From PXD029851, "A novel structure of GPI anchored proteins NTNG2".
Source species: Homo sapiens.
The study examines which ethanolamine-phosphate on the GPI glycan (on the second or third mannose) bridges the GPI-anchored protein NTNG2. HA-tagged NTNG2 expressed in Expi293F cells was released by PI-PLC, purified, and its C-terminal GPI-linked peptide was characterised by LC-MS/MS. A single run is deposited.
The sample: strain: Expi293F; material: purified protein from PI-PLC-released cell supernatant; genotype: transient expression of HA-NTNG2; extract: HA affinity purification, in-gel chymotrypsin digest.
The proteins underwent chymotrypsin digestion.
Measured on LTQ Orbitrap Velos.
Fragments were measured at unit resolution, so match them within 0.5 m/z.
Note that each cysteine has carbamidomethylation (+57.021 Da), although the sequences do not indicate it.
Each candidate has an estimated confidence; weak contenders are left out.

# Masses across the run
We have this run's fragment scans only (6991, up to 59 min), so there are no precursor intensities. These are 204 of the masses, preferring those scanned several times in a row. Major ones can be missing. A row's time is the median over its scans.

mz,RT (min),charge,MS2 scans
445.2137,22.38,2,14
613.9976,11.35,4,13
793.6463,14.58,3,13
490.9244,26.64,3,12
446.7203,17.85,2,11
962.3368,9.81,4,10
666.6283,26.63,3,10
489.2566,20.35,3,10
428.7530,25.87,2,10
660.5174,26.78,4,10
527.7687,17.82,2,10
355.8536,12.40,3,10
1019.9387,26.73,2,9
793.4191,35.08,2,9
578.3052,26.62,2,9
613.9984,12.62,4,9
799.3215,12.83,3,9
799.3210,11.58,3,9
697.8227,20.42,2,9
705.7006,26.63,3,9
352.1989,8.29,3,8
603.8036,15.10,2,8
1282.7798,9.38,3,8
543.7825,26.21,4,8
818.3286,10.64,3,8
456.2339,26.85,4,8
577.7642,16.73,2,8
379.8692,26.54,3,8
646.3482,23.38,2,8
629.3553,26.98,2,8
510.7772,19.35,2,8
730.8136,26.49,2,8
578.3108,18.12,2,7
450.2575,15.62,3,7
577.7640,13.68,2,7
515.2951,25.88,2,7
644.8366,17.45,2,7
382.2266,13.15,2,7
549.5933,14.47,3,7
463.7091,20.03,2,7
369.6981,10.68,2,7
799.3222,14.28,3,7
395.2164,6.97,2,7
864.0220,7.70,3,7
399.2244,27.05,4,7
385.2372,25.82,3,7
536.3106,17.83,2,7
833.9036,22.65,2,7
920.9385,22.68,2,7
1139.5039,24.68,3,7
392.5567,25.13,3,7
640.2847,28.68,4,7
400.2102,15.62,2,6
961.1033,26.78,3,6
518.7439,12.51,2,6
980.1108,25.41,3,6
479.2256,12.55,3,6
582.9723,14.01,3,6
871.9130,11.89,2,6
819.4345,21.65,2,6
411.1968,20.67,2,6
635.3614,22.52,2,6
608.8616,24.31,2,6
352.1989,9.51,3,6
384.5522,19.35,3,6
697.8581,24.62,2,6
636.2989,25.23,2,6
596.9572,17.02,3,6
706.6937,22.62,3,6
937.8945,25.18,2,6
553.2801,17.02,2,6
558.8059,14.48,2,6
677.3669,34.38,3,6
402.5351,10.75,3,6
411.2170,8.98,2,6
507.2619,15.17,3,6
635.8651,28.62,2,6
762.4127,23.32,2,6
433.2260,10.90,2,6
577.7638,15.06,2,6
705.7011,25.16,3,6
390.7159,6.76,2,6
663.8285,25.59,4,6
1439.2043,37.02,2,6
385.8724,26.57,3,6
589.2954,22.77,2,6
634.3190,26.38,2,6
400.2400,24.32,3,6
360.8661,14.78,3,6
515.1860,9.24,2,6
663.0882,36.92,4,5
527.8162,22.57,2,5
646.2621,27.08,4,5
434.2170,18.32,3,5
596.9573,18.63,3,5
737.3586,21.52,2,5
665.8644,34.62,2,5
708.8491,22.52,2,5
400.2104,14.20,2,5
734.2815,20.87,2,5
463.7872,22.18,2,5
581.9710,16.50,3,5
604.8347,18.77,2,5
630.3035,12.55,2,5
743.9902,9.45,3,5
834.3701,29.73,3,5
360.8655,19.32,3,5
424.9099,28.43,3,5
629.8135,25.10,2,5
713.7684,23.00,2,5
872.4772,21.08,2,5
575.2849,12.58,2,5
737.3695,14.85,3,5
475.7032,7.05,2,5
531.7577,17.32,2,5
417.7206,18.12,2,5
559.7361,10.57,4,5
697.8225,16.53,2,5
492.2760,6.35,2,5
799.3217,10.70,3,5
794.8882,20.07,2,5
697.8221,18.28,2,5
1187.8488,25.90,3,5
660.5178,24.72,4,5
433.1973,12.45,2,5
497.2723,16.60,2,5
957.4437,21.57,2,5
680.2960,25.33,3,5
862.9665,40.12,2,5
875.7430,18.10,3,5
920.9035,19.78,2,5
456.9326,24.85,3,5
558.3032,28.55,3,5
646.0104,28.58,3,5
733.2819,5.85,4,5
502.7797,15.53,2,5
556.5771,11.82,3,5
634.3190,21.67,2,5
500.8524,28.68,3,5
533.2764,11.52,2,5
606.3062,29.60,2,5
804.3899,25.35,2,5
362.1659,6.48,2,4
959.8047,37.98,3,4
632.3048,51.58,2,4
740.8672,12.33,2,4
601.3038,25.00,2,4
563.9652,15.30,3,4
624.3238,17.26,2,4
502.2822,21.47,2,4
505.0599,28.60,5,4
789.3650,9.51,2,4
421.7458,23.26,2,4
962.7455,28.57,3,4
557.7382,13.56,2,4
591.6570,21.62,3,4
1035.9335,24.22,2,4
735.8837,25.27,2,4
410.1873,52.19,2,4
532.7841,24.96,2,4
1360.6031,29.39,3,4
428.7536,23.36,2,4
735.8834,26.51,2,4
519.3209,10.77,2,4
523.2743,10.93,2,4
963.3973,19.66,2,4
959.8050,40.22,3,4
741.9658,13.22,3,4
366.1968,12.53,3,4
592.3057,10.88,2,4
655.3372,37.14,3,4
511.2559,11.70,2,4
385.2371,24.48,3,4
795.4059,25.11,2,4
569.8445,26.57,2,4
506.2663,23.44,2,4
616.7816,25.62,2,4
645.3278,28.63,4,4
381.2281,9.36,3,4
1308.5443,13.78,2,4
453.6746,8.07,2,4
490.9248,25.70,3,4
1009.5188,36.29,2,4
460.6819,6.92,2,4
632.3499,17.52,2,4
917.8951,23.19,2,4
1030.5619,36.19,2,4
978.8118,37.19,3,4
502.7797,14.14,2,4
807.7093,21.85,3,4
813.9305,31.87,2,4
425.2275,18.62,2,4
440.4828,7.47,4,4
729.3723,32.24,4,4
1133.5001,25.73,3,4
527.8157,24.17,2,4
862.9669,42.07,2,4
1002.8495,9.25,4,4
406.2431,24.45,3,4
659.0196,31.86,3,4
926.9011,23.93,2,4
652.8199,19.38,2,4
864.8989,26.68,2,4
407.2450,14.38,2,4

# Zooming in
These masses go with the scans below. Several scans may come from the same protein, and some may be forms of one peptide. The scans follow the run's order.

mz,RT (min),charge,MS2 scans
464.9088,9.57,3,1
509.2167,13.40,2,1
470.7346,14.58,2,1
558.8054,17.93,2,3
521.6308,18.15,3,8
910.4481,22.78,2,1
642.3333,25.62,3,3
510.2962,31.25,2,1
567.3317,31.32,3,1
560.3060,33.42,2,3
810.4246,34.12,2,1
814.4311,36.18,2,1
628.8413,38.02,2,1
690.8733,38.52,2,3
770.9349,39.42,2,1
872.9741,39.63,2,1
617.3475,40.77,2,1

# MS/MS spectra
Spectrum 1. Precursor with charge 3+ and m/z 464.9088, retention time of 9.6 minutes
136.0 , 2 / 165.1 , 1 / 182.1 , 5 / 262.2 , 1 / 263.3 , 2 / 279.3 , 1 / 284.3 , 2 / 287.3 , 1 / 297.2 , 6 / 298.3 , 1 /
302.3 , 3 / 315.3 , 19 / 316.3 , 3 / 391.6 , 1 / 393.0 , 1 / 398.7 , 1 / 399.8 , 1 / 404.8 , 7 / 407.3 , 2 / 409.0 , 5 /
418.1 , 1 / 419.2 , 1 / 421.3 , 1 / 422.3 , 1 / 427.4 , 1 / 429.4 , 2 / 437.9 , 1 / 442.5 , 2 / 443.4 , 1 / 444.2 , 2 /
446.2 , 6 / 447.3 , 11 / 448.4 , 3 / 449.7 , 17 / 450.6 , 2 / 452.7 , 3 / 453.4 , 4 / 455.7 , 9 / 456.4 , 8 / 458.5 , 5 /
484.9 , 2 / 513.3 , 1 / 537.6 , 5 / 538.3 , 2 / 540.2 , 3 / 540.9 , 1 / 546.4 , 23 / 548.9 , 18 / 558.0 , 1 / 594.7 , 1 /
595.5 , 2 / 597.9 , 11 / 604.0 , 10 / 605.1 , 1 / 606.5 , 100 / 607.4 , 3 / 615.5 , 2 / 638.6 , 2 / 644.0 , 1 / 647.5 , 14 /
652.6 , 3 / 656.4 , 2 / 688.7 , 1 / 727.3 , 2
Assignment: VSDPKRTIAQDY
Assignment confidence: 99%
Marked peaks: y1+ 182.1; y2+ 297.2; y9++ 546.4; y10++ 604.0; y11++ 647.5; b3+ 302.3; b8++ 449.7; b9++ 484.9; b10++ 548.9; b11++ 606.5; b3-H2O+ 284.3

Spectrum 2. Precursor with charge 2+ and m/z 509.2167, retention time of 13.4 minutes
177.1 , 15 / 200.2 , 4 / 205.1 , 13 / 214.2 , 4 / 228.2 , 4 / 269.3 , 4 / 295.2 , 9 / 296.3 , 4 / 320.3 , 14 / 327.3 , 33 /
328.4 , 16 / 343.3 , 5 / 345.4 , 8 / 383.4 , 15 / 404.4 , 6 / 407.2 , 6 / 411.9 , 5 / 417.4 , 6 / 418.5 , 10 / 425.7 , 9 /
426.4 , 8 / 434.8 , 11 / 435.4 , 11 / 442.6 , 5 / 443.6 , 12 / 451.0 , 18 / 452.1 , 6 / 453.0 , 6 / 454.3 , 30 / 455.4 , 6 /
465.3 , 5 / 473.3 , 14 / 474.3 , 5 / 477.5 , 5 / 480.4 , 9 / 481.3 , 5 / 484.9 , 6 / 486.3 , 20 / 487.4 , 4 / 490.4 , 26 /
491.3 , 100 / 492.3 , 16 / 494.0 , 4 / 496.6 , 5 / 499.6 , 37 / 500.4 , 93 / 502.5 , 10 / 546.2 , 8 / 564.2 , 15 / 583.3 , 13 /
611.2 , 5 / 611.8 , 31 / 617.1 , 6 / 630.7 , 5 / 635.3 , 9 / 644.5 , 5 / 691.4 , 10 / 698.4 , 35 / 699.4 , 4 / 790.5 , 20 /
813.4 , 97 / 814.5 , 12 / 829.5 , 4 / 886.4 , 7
Assignment: GFDDEANHL
Assignment confidence: 99%
Marked peaks: y2+ 269.3; y3+ 383.4; y4+ 454.3; y5+ 583.3; y6+ 698.4; y7+ 813.4; b2+ 205.1; b3+ 320.3; b5+ 564.2; b6+ 635.3; b8+ 886.4; b5-H2O+ 546.2; a2+ 177.1; prec-H2O++ 500.4; y4+ iso1 455.4; y6+ iso1 699.4; y7+ iso1 814.5

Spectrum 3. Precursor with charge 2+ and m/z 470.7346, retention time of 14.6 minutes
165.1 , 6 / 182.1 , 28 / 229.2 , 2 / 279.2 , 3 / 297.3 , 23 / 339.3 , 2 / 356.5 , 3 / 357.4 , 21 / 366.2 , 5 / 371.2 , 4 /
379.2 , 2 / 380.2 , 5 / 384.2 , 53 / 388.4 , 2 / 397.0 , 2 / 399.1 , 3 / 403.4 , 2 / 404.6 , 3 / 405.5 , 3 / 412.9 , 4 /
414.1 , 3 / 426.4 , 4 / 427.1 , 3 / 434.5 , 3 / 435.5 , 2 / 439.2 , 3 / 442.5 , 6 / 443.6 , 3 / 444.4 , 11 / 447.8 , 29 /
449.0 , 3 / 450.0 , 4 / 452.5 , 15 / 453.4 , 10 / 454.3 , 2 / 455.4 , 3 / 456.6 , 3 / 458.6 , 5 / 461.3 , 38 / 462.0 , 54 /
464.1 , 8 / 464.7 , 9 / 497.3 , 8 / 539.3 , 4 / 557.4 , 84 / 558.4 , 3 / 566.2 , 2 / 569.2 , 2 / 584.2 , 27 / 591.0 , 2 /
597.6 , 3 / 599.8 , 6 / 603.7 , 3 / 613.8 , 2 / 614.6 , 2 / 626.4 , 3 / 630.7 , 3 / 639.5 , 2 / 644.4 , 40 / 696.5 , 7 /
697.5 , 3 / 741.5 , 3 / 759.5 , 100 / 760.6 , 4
Assignment: KDISLSDY
Assignment confidence: 99%
Marked peaks: y1+ 182.1; y2+ 297.3; y3+ 384.2; y4+ 497.3; y5+ 584.2; b3+ 357.4; b4+ 444.4; b5+ 557.4; b6+ 644.4; b7+ 759.5; y3-H2O+ 366.2; b3-H2O+ 339.3; b4-H2O+ 426.4; b5-H2O+ 539.3; b6-H2O+ 626.4; b7-H2O+ 741.5; prec-H2O++ 462.0; b5+ iso1 558.4; b7+ iso1 760.6

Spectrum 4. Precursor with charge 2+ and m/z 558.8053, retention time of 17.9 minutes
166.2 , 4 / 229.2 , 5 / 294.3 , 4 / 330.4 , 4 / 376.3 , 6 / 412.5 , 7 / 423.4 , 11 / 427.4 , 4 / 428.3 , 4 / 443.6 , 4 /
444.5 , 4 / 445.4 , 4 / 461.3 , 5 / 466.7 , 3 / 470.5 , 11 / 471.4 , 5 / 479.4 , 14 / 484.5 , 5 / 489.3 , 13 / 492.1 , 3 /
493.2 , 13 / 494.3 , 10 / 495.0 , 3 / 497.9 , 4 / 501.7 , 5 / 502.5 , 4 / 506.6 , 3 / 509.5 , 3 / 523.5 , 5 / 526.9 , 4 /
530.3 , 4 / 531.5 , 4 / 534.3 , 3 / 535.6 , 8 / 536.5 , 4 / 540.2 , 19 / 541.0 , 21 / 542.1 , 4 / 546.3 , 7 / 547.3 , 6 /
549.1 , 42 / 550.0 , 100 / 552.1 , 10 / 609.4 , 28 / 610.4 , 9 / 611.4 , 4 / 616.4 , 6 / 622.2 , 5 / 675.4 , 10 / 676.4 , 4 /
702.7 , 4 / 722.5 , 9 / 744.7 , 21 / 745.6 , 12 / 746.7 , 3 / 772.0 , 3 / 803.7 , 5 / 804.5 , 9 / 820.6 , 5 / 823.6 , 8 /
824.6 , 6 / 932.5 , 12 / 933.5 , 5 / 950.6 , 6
Assignment: no peptide assigned

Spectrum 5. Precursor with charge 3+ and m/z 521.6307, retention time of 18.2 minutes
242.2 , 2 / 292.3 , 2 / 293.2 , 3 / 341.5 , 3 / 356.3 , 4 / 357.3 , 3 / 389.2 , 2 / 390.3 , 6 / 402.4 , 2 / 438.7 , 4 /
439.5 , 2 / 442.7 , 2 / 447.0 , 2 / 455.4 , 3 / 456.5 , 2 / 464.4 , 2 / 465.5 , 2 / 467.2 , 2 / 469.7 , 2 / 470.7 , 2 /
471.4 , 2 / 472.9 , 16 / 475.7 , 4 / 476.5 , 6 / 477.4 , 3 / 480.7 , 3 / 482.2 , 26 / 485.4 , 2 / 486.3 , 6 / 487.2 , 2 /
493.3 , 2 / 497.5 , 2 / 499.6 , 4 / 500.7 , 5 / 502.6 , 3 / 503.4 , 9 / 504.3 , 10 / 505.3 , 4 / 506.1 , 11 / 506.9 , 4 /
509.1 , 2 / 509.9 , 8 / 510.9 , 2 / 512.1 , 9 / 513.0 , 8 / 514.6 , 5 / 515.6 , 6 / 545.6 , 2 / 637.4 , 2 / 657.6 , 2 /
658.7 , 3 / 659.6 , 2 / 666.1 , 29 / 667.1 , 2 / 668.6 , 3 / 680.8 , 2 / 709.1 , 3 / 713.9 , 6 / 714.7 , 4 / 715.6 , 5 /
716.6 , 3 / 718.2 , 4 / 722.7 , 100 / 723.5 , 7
Assignment: not identified

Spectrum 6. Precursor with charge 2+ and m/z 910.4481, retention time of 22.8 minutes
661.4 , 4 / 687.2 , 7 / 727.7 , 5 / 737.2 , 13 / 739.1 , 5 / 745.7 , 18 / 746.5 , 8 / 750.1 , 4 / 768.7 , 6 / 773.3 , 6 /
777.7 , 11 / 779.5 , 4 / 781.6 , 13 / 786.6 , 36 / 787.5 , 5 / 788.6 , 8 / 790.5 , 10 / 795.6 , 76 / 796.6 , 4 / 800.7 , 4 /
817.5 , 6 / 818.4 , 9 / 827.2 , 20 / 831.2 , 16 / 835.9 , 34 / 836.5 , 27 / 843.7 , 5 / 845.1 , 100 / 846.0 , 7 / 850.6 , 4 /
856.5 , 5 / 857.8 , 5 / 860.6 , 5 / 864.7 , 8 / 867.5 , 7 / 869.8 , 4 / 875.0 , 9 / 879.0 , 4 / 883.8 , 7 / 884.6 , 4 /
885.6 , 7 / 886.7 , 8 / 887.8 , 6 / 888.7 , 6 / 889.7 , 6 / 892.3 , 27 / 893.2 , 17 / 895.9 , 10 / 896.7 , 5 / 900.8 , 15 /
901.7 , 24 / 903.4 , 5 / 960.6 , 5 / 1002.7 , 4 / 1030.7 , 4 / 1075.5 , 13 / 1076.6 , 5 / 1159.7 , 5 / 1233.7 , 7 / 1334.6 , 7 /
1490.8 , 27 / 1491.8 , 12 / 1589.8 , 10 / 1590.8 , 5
Assignment: SKSQDDEIGDGTTGVVVL
Assignment confidence: 99%
Marked peaks: y8+ 745.7; y9+ 860.6; y11+ 1030.7; y12+ 1159.7; b6+ 661.4; b7+ 790.5; b8+ 903.4; b9+ 960.6; b10+ 1075.5; b12+ 1233.7; b13+ 1334.6; b15+ 1490.8; b16+ 1589.8; b16++ 795.6; b17++ 845.1; y8-H2O+ 727.7; b7-NH3+ 773.3; b8-H2O+ 885.6; b8-NH3+ 886.7; b16-H2O++ 786.6; prec-H2O++ 901.7; b10+ iso1 1076.6; b15+ iso1 1491.8; b16+ iso1 1590.8

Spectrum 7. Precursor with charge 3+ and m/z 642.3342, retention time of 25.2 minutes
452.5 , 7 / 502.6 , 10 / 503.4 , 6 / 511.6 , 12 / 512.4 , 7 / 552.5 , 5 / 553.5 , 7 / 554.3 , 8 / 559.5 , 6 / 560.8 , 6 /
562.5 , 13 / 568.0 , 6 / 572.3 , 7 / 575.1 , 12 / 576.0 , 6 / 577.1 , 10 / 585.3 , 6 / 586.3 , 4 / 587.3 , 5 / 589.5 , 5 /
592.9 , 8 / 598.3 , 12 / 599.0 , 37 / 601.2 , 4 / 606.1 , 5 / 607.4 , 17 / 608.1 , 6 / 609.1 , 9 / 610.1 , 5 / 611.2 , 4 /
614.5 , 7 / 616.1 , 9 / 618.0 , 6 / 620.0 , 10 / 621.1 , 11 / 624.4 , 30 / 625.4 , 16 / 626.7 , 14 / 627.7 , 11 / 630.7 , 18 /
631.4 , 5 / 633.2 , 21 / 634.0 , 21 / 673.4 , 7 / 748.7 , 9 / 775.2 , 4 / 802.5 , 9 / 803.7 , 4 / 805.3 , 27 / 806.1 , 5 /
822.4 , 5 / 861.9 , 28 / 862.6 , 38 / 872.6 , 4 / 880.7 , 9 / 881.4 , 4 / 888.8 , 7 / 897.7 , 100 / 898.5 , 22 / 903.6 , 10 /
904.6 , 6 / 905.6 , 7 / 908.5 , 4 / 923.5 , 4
Assignment: ILHDDEVTVTEDKINAL
Assignment confidence: 99%
Marked peaks: y6+ 673.4; y7+ 802.5; y8+ 903.6; b7+ 822.4; b8+ 923.5; b10++ 562.5; b11++ 626.7; b13++ 748.7; b14++ 805.3; b15++ 861.9; b16++ 897.7; b16+++ 599.0; y7+ iso1 803.7; y8+ iso1 904.6

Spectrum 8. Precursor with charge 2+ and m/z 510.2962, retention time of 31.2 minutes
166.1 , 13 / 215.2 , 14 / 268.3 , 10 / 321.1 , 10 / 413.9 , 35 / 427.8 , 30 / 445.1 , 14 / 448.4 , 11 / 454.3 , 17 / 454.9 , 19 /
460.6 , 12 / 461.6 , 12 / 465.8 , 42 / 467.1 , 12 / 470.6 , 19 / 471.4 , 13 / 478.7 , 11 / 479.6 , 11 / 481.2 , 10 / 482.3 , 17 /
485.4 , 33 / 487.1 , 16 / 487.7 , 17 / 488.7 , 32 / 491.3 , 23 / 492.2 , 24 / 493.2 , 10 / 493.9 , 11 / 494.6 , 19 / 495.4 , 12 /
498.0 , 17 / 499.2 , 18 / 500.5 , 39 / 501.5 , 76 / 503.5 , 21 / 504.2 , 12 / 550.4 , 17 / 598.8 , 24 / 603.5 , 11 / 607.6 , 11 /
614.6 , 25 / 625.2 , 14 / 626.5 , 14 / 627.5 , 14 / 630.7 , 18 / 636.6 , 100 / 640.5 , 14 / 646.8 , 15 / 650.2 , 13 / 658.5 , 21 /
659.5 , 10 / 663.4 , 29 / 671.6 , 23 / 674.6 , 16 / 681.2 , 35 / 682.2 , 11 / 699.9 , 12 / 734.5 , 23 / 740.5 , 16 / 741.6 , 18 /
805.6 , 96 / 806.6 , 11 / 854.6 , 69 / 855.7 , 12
Assignment: ITAALRDLF
Assignment confidence: 99%
Marked peaks: y1+ 166.1; y4+ 550.4; y5+ 663.4; y6+ 734.5; y7+ 805.6; b2+ 215.2; b6+ 626.5; b7+ 741.6; b8+ 854.6; b3-H2O+ 268.3; prec-H2O++ 501.5; y7+ iso1 806.6; b8+ iso1 855.7

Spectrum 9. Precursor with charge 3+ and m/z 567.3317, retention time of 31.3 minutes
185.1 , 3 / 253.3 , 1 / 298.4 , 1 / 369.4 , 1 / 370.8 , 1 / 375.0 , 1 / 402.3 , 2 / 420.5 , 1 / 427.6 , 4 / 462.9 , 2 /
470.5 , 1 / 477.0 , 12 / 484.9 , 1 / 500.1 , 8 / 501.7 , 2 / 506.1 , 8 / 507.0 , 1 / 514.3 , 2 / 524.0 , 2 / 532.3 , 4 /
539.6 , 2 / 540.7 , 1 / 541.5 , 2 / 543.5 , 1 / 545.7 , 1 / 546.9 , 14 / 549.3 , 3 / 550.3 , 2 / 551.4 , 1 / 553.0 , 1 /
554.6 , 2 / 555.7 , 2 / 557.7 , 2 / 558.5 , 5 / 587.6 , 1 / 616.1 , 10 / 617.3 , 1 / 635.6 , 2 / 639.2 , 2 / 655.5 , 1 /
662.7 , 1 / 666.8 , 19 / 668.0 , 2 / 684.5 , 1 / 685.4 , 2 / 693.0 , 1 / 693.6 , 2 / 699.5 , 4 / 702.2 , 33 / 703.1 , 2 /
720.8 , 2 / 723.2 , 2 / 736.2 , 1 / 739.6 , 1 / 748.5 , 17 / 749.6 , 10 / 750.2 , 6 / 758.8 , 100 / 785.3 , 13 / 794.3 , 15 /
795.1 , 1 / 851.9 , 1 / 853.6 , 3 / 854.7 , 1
Assignment: IAIATGGRIVPRFSEL
Assignment confidence: 99%
Marked peaks: y6+ 748.5; y11++ 616.1; y12++ 666.8; y13++ 702.2; y14++ 758.8; y14+++ 506.1; y15++ 794.3; b2+ 185.1; b9+ 853.6; b9++ 427.6; b10++ 477.0; b15++ or y15-H2O++ 785.3; y6+ iso1 749.6; b9+ iso1 854.7

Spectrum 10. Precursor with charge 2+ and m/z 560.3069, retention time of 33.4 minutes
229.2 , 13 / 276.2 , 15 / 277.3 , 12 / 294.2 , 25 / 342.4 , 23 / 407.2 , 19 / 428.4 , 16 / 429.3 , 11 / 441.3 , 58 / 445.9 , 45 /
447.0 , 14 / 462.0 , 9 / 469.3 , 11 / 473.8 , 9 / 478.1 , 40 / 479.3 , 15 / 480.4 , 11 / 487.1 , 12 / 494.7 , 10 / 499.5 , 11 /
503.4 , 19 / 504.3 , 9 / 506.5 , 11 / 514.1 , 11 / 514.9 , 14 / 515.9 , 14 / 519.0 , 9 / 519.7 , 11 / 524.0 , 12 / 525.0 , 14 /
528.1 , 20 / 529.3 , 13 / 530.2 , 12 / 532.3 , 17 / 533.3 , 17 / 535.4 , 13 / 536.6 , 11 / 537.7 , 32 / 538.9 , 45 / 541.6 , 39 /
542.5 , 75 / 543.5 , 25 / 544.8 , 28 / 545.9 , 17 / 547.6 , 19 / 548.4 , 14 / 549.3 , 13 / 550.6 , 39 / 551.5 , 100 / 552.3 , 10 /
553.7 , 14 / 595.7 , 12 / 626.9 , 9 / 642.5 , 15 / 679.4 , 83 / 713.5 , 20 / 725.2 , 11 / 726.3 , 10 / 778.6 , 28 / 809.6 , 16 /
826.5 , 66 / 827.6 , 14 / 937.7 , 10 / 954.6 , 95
Assignment: DLLVSNAIQF
Assignment confidence: 99%
Marked peaks: y2+ 294.2; y3+ 407.2; y6+ 679.4; y7+ 778.6; b2+ 229.2; b3+ 342.4; b4+ 441.3; b6+ 642.5; b7+ 713.5; b8+ 826.5; b9+ 954.6; prec-H2O++ 551.5; b8+ iso1 827.6

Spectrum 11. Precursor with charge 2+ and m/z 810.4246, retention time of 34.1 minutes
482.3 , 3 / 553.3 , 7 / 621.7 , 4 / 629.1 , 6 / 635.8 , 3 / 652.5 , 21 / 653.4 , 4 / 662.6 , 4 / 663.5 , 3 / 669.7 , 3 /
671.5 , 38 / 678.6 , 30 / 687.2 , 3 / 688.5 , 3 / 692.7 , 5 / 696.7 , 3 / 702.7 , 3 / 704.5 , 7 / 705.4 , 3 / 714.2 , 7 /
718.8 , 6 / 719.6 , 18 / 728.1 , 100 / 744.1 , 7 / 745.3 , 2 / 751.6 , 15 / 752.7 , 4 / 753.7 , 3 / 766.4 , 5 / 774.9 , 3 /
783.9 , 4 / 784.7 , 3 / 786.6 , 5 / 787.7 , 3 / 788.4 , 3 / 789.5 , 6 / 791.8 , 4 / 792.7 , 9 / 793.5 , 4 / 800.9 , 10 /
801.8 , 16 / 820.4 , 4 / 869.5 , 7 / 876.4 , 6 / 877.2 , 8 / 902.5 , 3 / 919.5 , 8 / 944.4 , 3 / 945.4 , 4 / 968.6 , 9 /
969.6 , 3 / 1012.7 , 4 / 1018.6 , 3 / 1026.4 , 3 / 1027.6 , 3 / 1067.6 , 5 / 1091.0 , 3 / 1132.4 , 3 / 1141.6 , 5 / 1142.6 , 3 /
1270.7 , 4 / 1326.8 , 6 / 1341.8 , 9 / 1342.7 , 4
Assignment: KANPAAVVNFEEALF
Assignment confidence: 99%
Marked peaks: y7+ 869.5; y8+ 968.6; y9+ 1067.6; b5+ 482.3; b6+ 553.3; b7+ 652.5; b8+ 751.6; b10+ 1012.7; b11+ 1141.6; b12+ 1270.7; b13+ 1341.8; b13++ 671.5; b14++ 728.1; prec-H2O++ 801.8; b7+ iso1 653.4; b8+ iso1 752.7; y8+ iso1 969.6; b11+ iso1 1142.6; b13+ iso1 1342.7

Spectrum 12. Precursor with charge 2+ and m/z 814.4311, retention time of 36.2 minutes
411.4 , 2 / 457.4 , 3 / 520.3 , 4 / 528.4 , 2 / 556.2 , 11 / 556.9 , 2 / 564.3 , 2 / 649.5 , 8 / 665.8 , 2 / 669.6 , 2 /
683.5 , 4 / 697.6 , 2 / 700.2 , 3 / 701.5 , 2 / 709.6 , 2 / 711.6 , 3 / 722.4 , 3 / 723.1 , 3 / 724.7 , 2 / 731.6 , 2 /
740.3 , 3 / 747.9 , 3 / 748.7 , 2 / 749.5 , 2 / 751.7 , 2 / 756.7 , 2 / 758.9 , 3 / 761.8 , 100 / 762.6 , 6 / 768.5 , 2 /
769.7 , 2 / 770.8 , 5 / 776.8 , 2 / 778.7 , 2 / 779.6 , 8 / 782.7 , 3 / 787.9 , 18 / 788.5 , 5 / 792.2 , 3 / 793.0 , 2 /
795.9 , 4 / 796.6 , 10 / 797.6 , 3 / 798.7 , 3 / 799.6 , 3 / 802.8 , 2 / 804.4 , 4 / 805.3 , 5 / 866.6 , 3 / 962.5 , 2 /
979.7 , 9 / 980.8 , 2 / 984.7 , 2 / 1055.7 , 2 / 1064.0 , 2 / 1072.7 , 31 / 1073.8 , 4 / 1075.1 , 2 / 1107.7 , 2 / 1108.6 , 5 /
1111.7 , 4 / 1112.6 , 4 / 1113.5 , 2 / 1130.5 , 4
Assignment: VEEVVPNVIEPSFGL
Assignment confidence: 90%
Marked peaks: y5+ 520.3; y6+ 649.5; y10+ 1072.7; b4+ 457.4; b5+ 556.2; b8+ 866.6; b9+ 979.7; b10+ 1108.6; b9+ iso1 980.8; y10+ iso1 1073.8

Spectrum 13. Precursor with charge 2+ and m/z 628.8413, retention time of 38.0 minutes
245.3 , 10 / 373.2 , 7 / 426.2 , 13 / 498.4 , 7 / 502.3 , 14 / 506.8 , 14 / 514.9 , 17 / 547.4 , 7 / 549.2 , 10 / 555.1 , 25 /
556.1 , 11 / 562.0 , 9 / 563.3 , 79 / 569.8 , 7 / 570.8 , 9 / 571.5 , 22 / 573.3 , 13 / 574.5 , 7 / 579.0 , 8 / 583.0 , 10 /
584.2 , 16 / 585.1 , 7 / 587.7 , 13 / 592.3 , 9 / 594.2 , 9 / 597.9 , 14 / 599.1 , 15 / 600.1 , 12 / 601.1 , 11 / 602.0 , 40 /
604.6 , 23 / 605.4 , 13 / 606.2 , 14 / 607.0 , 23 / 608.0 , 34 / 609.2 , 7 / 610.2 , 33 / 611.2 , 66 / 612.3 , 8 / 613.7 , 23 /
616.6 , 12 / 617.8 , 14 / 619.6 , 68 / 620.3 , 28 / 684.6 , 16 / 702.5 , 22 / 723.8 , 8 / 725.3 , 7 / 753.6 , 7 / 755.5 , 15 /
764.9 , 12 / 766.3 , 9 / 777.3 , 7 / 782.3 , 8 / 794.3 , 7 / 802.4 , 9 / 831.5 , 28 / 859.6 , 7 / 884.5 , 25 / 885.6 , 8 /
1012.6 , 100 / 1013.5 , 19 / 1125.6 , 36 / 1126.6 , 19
Assignment: AGALLEEAEQLL
Assignment confidence: 99%
Marked peaks: y2+ 245.3; y3+ 373.2; y4+ 502.3; y5+ 573.3; y6+ 702.5; y7+ 831.5; b8+ 755.5; b9+ 884.5; b10+ 1012.6; b11+ 1125.6; prec-H2O++ 619.6; y5+ iso1 574.5; b9+ iso1 885.6; b10+ iso1 1013.5; b11+ iso1 1126.6

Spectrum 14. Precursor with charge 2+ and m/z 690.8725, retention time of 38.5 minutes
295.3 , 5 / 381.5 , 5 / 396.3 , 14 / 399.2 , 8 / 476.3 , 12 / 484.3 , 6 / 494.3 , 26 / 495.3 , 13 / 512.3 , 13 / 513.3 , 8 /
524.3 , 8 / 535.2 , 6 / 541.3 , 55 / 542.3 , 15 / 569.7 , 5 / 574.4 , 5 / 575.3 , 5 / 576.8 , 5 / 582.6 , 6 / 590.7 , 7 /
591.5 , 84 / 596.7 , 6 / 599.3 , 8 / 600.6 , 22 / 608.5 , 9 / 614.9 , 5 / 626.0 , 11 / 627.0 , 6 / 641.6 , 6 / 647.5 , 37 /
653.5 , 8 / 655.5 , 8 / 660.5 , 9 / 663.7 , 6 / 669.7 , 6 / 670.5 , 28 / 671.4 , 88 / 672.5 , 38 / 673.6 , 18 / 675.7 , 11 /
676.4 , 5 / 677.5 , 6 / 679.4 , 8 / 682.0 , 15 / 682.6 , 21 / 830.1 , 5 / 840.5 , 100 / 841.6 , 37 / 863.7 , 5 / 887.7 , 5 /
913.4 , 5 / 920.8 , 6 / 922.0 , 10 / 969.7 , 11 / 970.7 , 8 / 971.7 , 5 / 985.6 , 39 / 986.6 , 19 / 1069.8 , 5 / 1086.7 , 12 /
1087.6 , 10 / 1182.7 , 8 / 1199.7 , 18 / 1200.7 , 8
Assignment: ALNLEFPTVTLY
Assignment confidence: 99%
Marked peaks: y2+ 295.3; y3+ 396.3; y4+ 495.3; y7+ 840.5; y8+ 969.7; b5+ 541.3; b9+ 985.6; b10+ 1086.7; b11+ 1199.7; b5-NH3+ 524.3; b6-NH3+ 671.4; b11-NH3+ 1182.7; prec-H2O++ 682.0; b5+ iso1 542.3; b6-NH3+ iso1 672.5; y7+ iso1 841.6; y8+ iso1 970.7; b9+ iso1 986.6; b10+ iso1 1087.6; b11+ iso1 1200.7

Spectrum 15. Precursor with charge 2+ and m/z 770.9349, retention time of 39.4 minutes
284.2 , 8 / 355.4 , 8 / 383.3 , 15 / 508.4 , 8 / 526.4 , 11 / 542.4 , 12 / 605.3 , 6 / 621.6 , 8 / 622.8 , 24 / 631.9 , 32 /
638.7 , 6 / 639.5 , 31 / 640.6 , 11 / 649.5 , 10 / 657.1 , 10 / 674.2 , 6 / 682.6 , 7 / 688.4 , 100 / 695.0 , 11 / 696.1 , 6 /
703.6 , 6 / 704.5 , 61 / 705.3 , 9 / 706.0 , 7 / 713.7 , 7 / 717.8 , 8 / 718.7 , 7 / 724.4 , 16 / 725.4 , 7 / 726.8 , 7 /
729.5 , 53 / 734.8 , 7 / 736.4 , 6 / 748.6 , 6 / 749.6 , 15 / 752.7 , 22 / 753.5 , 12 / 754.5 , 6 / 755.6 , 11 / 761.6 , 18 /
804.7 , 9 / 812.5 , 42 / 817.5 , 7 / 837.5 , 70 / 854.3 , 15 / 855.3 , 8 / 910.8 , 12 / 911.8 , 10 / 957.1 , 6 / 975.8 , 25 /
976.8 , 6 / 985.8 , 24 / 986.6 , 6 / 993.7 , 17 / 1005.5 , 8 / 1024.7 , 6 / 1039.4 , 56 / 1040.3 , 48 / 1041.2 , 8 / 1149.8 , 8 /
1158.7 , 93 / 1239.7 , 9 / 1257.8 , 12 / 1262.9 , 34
Assignment: VALVPEDIPAGSIIF
Assignment confidence: 99%
Marked peaks: y7+ 704.5; y8+ 817.5; y11+ 1158.7; y12+ 1257.8; b3+ 284.2; b4+ 383.3; b7+ 724.4; b8+ 837.5; b10+ 1005.5; b12+ 1149.8; b13+ 1262.9; y12-H2O+ 1239.7; a4+ 355.4; y7+ iso1 705.3; b7+ iso1 725.4

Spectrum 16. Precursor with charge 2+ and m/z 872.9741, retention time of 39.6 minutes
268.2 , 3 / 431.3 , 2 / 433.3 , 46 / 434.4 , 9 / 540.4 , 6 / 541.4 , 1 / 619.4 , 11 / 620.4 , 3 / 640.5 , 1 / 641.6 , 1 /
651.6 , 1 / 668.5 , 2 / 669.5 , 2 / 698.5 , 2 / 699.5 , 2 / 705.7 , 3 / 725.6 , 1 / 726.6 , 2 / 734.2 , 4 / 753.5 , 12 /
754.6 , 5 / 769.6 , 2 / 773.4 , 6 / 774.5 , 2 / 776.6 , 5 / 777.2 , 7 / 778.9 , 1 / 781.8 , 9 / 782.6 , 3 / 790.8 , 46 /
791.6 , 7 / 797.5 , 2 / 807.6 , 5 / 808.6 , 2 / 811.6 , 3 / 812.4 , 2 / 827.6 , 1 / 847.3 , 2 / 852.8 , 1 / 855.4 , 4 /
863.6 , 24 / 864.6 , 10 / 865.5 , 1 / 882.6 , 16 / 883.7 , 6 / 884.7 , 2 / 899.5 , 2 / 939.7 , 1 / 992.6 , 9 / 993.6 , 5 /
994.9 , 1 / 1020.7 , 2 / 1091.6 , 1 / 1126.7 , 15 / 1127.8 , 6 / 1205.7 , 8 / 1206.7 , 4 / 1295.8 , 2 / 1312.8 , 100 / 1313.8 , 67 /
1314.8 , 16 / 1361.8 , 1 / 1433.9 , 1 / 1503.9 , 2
Assignment: IKAAGVNVEPFWPGLF
Assignment confidence: 99%
Marked peaks: y4+ 433.3; y5+ 619.4; y7+ 863.6; y8+ 992.6; y10+ 1205.7; b6+ 540.4; b8+ 753.5; b9+ 882.6; b11+ 1126.7; b12+ 1312.8; b14++ 734.2; b15++ 790.8; y15-H2O++ 807.6; y4+ iso1 434.4; b6+ iso1 541.4; y5+ iso1 620.4; b8+ iso1 754.6; b9+ iso1 883.7; y8+ iso1 993.6; b11+ iso1 1127.8; y10+ iso1 1206.7; b12+ iso1 1313.8

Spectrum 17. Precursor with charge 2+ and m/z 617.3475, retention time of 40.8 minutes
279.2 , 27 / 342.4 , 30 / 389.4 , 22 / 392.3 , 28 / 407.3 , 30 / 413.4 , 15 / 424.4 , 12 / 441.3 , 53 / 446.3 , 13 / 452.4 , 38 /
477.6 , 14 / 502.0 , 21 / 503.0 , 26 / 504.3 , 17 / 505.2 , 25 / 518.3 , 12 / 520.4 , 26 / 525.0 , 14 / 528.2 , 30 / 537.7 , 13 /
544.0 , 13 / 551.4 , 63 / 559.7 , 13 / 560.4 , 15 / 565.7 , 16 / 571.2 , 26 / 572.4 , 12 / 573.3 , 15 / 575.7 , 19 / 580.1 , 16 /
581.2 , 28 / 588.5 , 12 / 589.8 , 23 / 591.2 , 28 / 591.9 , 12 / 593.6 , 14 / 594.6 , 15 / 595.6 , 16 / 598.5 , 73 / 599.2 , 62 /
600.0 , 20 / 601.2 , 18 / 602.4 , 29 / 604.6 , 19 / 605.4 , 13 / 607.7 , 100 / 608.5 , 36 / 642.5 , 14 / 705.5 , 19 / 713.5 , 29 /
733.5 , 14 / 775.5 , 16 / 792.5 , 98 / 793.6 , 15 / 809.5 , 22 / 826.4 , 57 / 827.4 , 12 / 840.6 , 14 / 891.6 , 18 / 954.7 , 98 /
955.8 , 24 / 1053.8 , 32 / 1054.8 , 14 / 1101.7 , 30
Assignment: DLLVSNAIQFL picked at isotope +1
Assignment confidence: 99%
Marked peaks: y2+ 279.2; y3+ 407.3; y4+ 520.4; y6+ 705.5; y7+ 792.5; y8+ 891.6; b3+ 342.4; b4+ 441.3; b6+ 642.5; b7+ 713.5; b8+ 826.4; b9+ 954.7; b10+ 1101.7; b8-NH3+ 809.5; a4+ 413.4; prec-H2O++ 607.7; y7+ iso1 793.6; b8+ iso1 827.4; b9+ iso1 955.8

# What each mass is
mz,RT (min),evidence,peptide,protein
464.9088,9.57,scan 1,VSDPKRTIAQDY,PRDX1
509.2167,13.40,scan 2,GFDDEANHL,CCT5
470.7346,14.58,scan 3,KDISLSDY,PRDX1
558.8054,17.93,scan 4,unassigned,-
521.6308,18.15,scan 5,unassigned,-
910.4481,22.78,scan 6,SKSQDDEIGDGTTGVVVL,CCT5
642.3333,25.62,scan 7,ILHDDEVTVTEDKINAL,RPLP1
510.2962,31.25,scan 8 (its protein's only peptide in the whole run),ITAALRDLF,USP14 (rests on one peptide)
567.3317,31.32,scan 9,IAIATGGRIVPRFSEL,CCT5
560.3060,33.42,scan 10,DLLVSNAIQF,CSE1L
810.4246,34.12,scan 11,KANPAAVVNFEEALF,CSE1L
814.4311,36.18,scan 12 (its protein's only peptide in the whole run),VEEVVPNVIEPSFGL,GARS1 (rests on one peptide)
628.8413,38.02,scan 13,AGALLEEAEQLL,CCT5
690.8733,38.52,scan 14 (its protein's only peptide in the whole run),ALNLEFPTVTLY,CLSTN3 (rests on one peptide)
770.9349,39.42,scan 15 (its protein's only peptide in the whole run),VALVPEDIPAGSIIF,CDHR1 (rests on one peptide)
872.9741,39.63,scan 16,IKAAGVNVEPFWPGLF,RPLP1
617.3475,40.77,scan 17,DLLVSNAIQFL picked at isotope +1,CSE1L

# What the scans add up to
- Scans 1 and 3: 2 peptides of Peroxiredoxin-1 (PRDX1, Q06830). These scans cover residues 27-34 and 105-116 of its 199 residues.
- Scans 2, 6, 9 and 13: 4 peptides of T-complex protein 1 subunit epsilon (CCT5, P48643). These scans cover residues 95-124, 305-313 and 333-348 of its 541 residues.
- Scans 7 and 16: 2 peptides of Large ribosomal subunit protein P1 (RPLP1, P05386). These scans cover residues 15-47 of its 114 residues.
- Scans 10, 11 and 17: 3 peptides of Exportin-2 (CSE1L, P55060). These scans cover residues 311-321 and 631-645 of its 971 residues.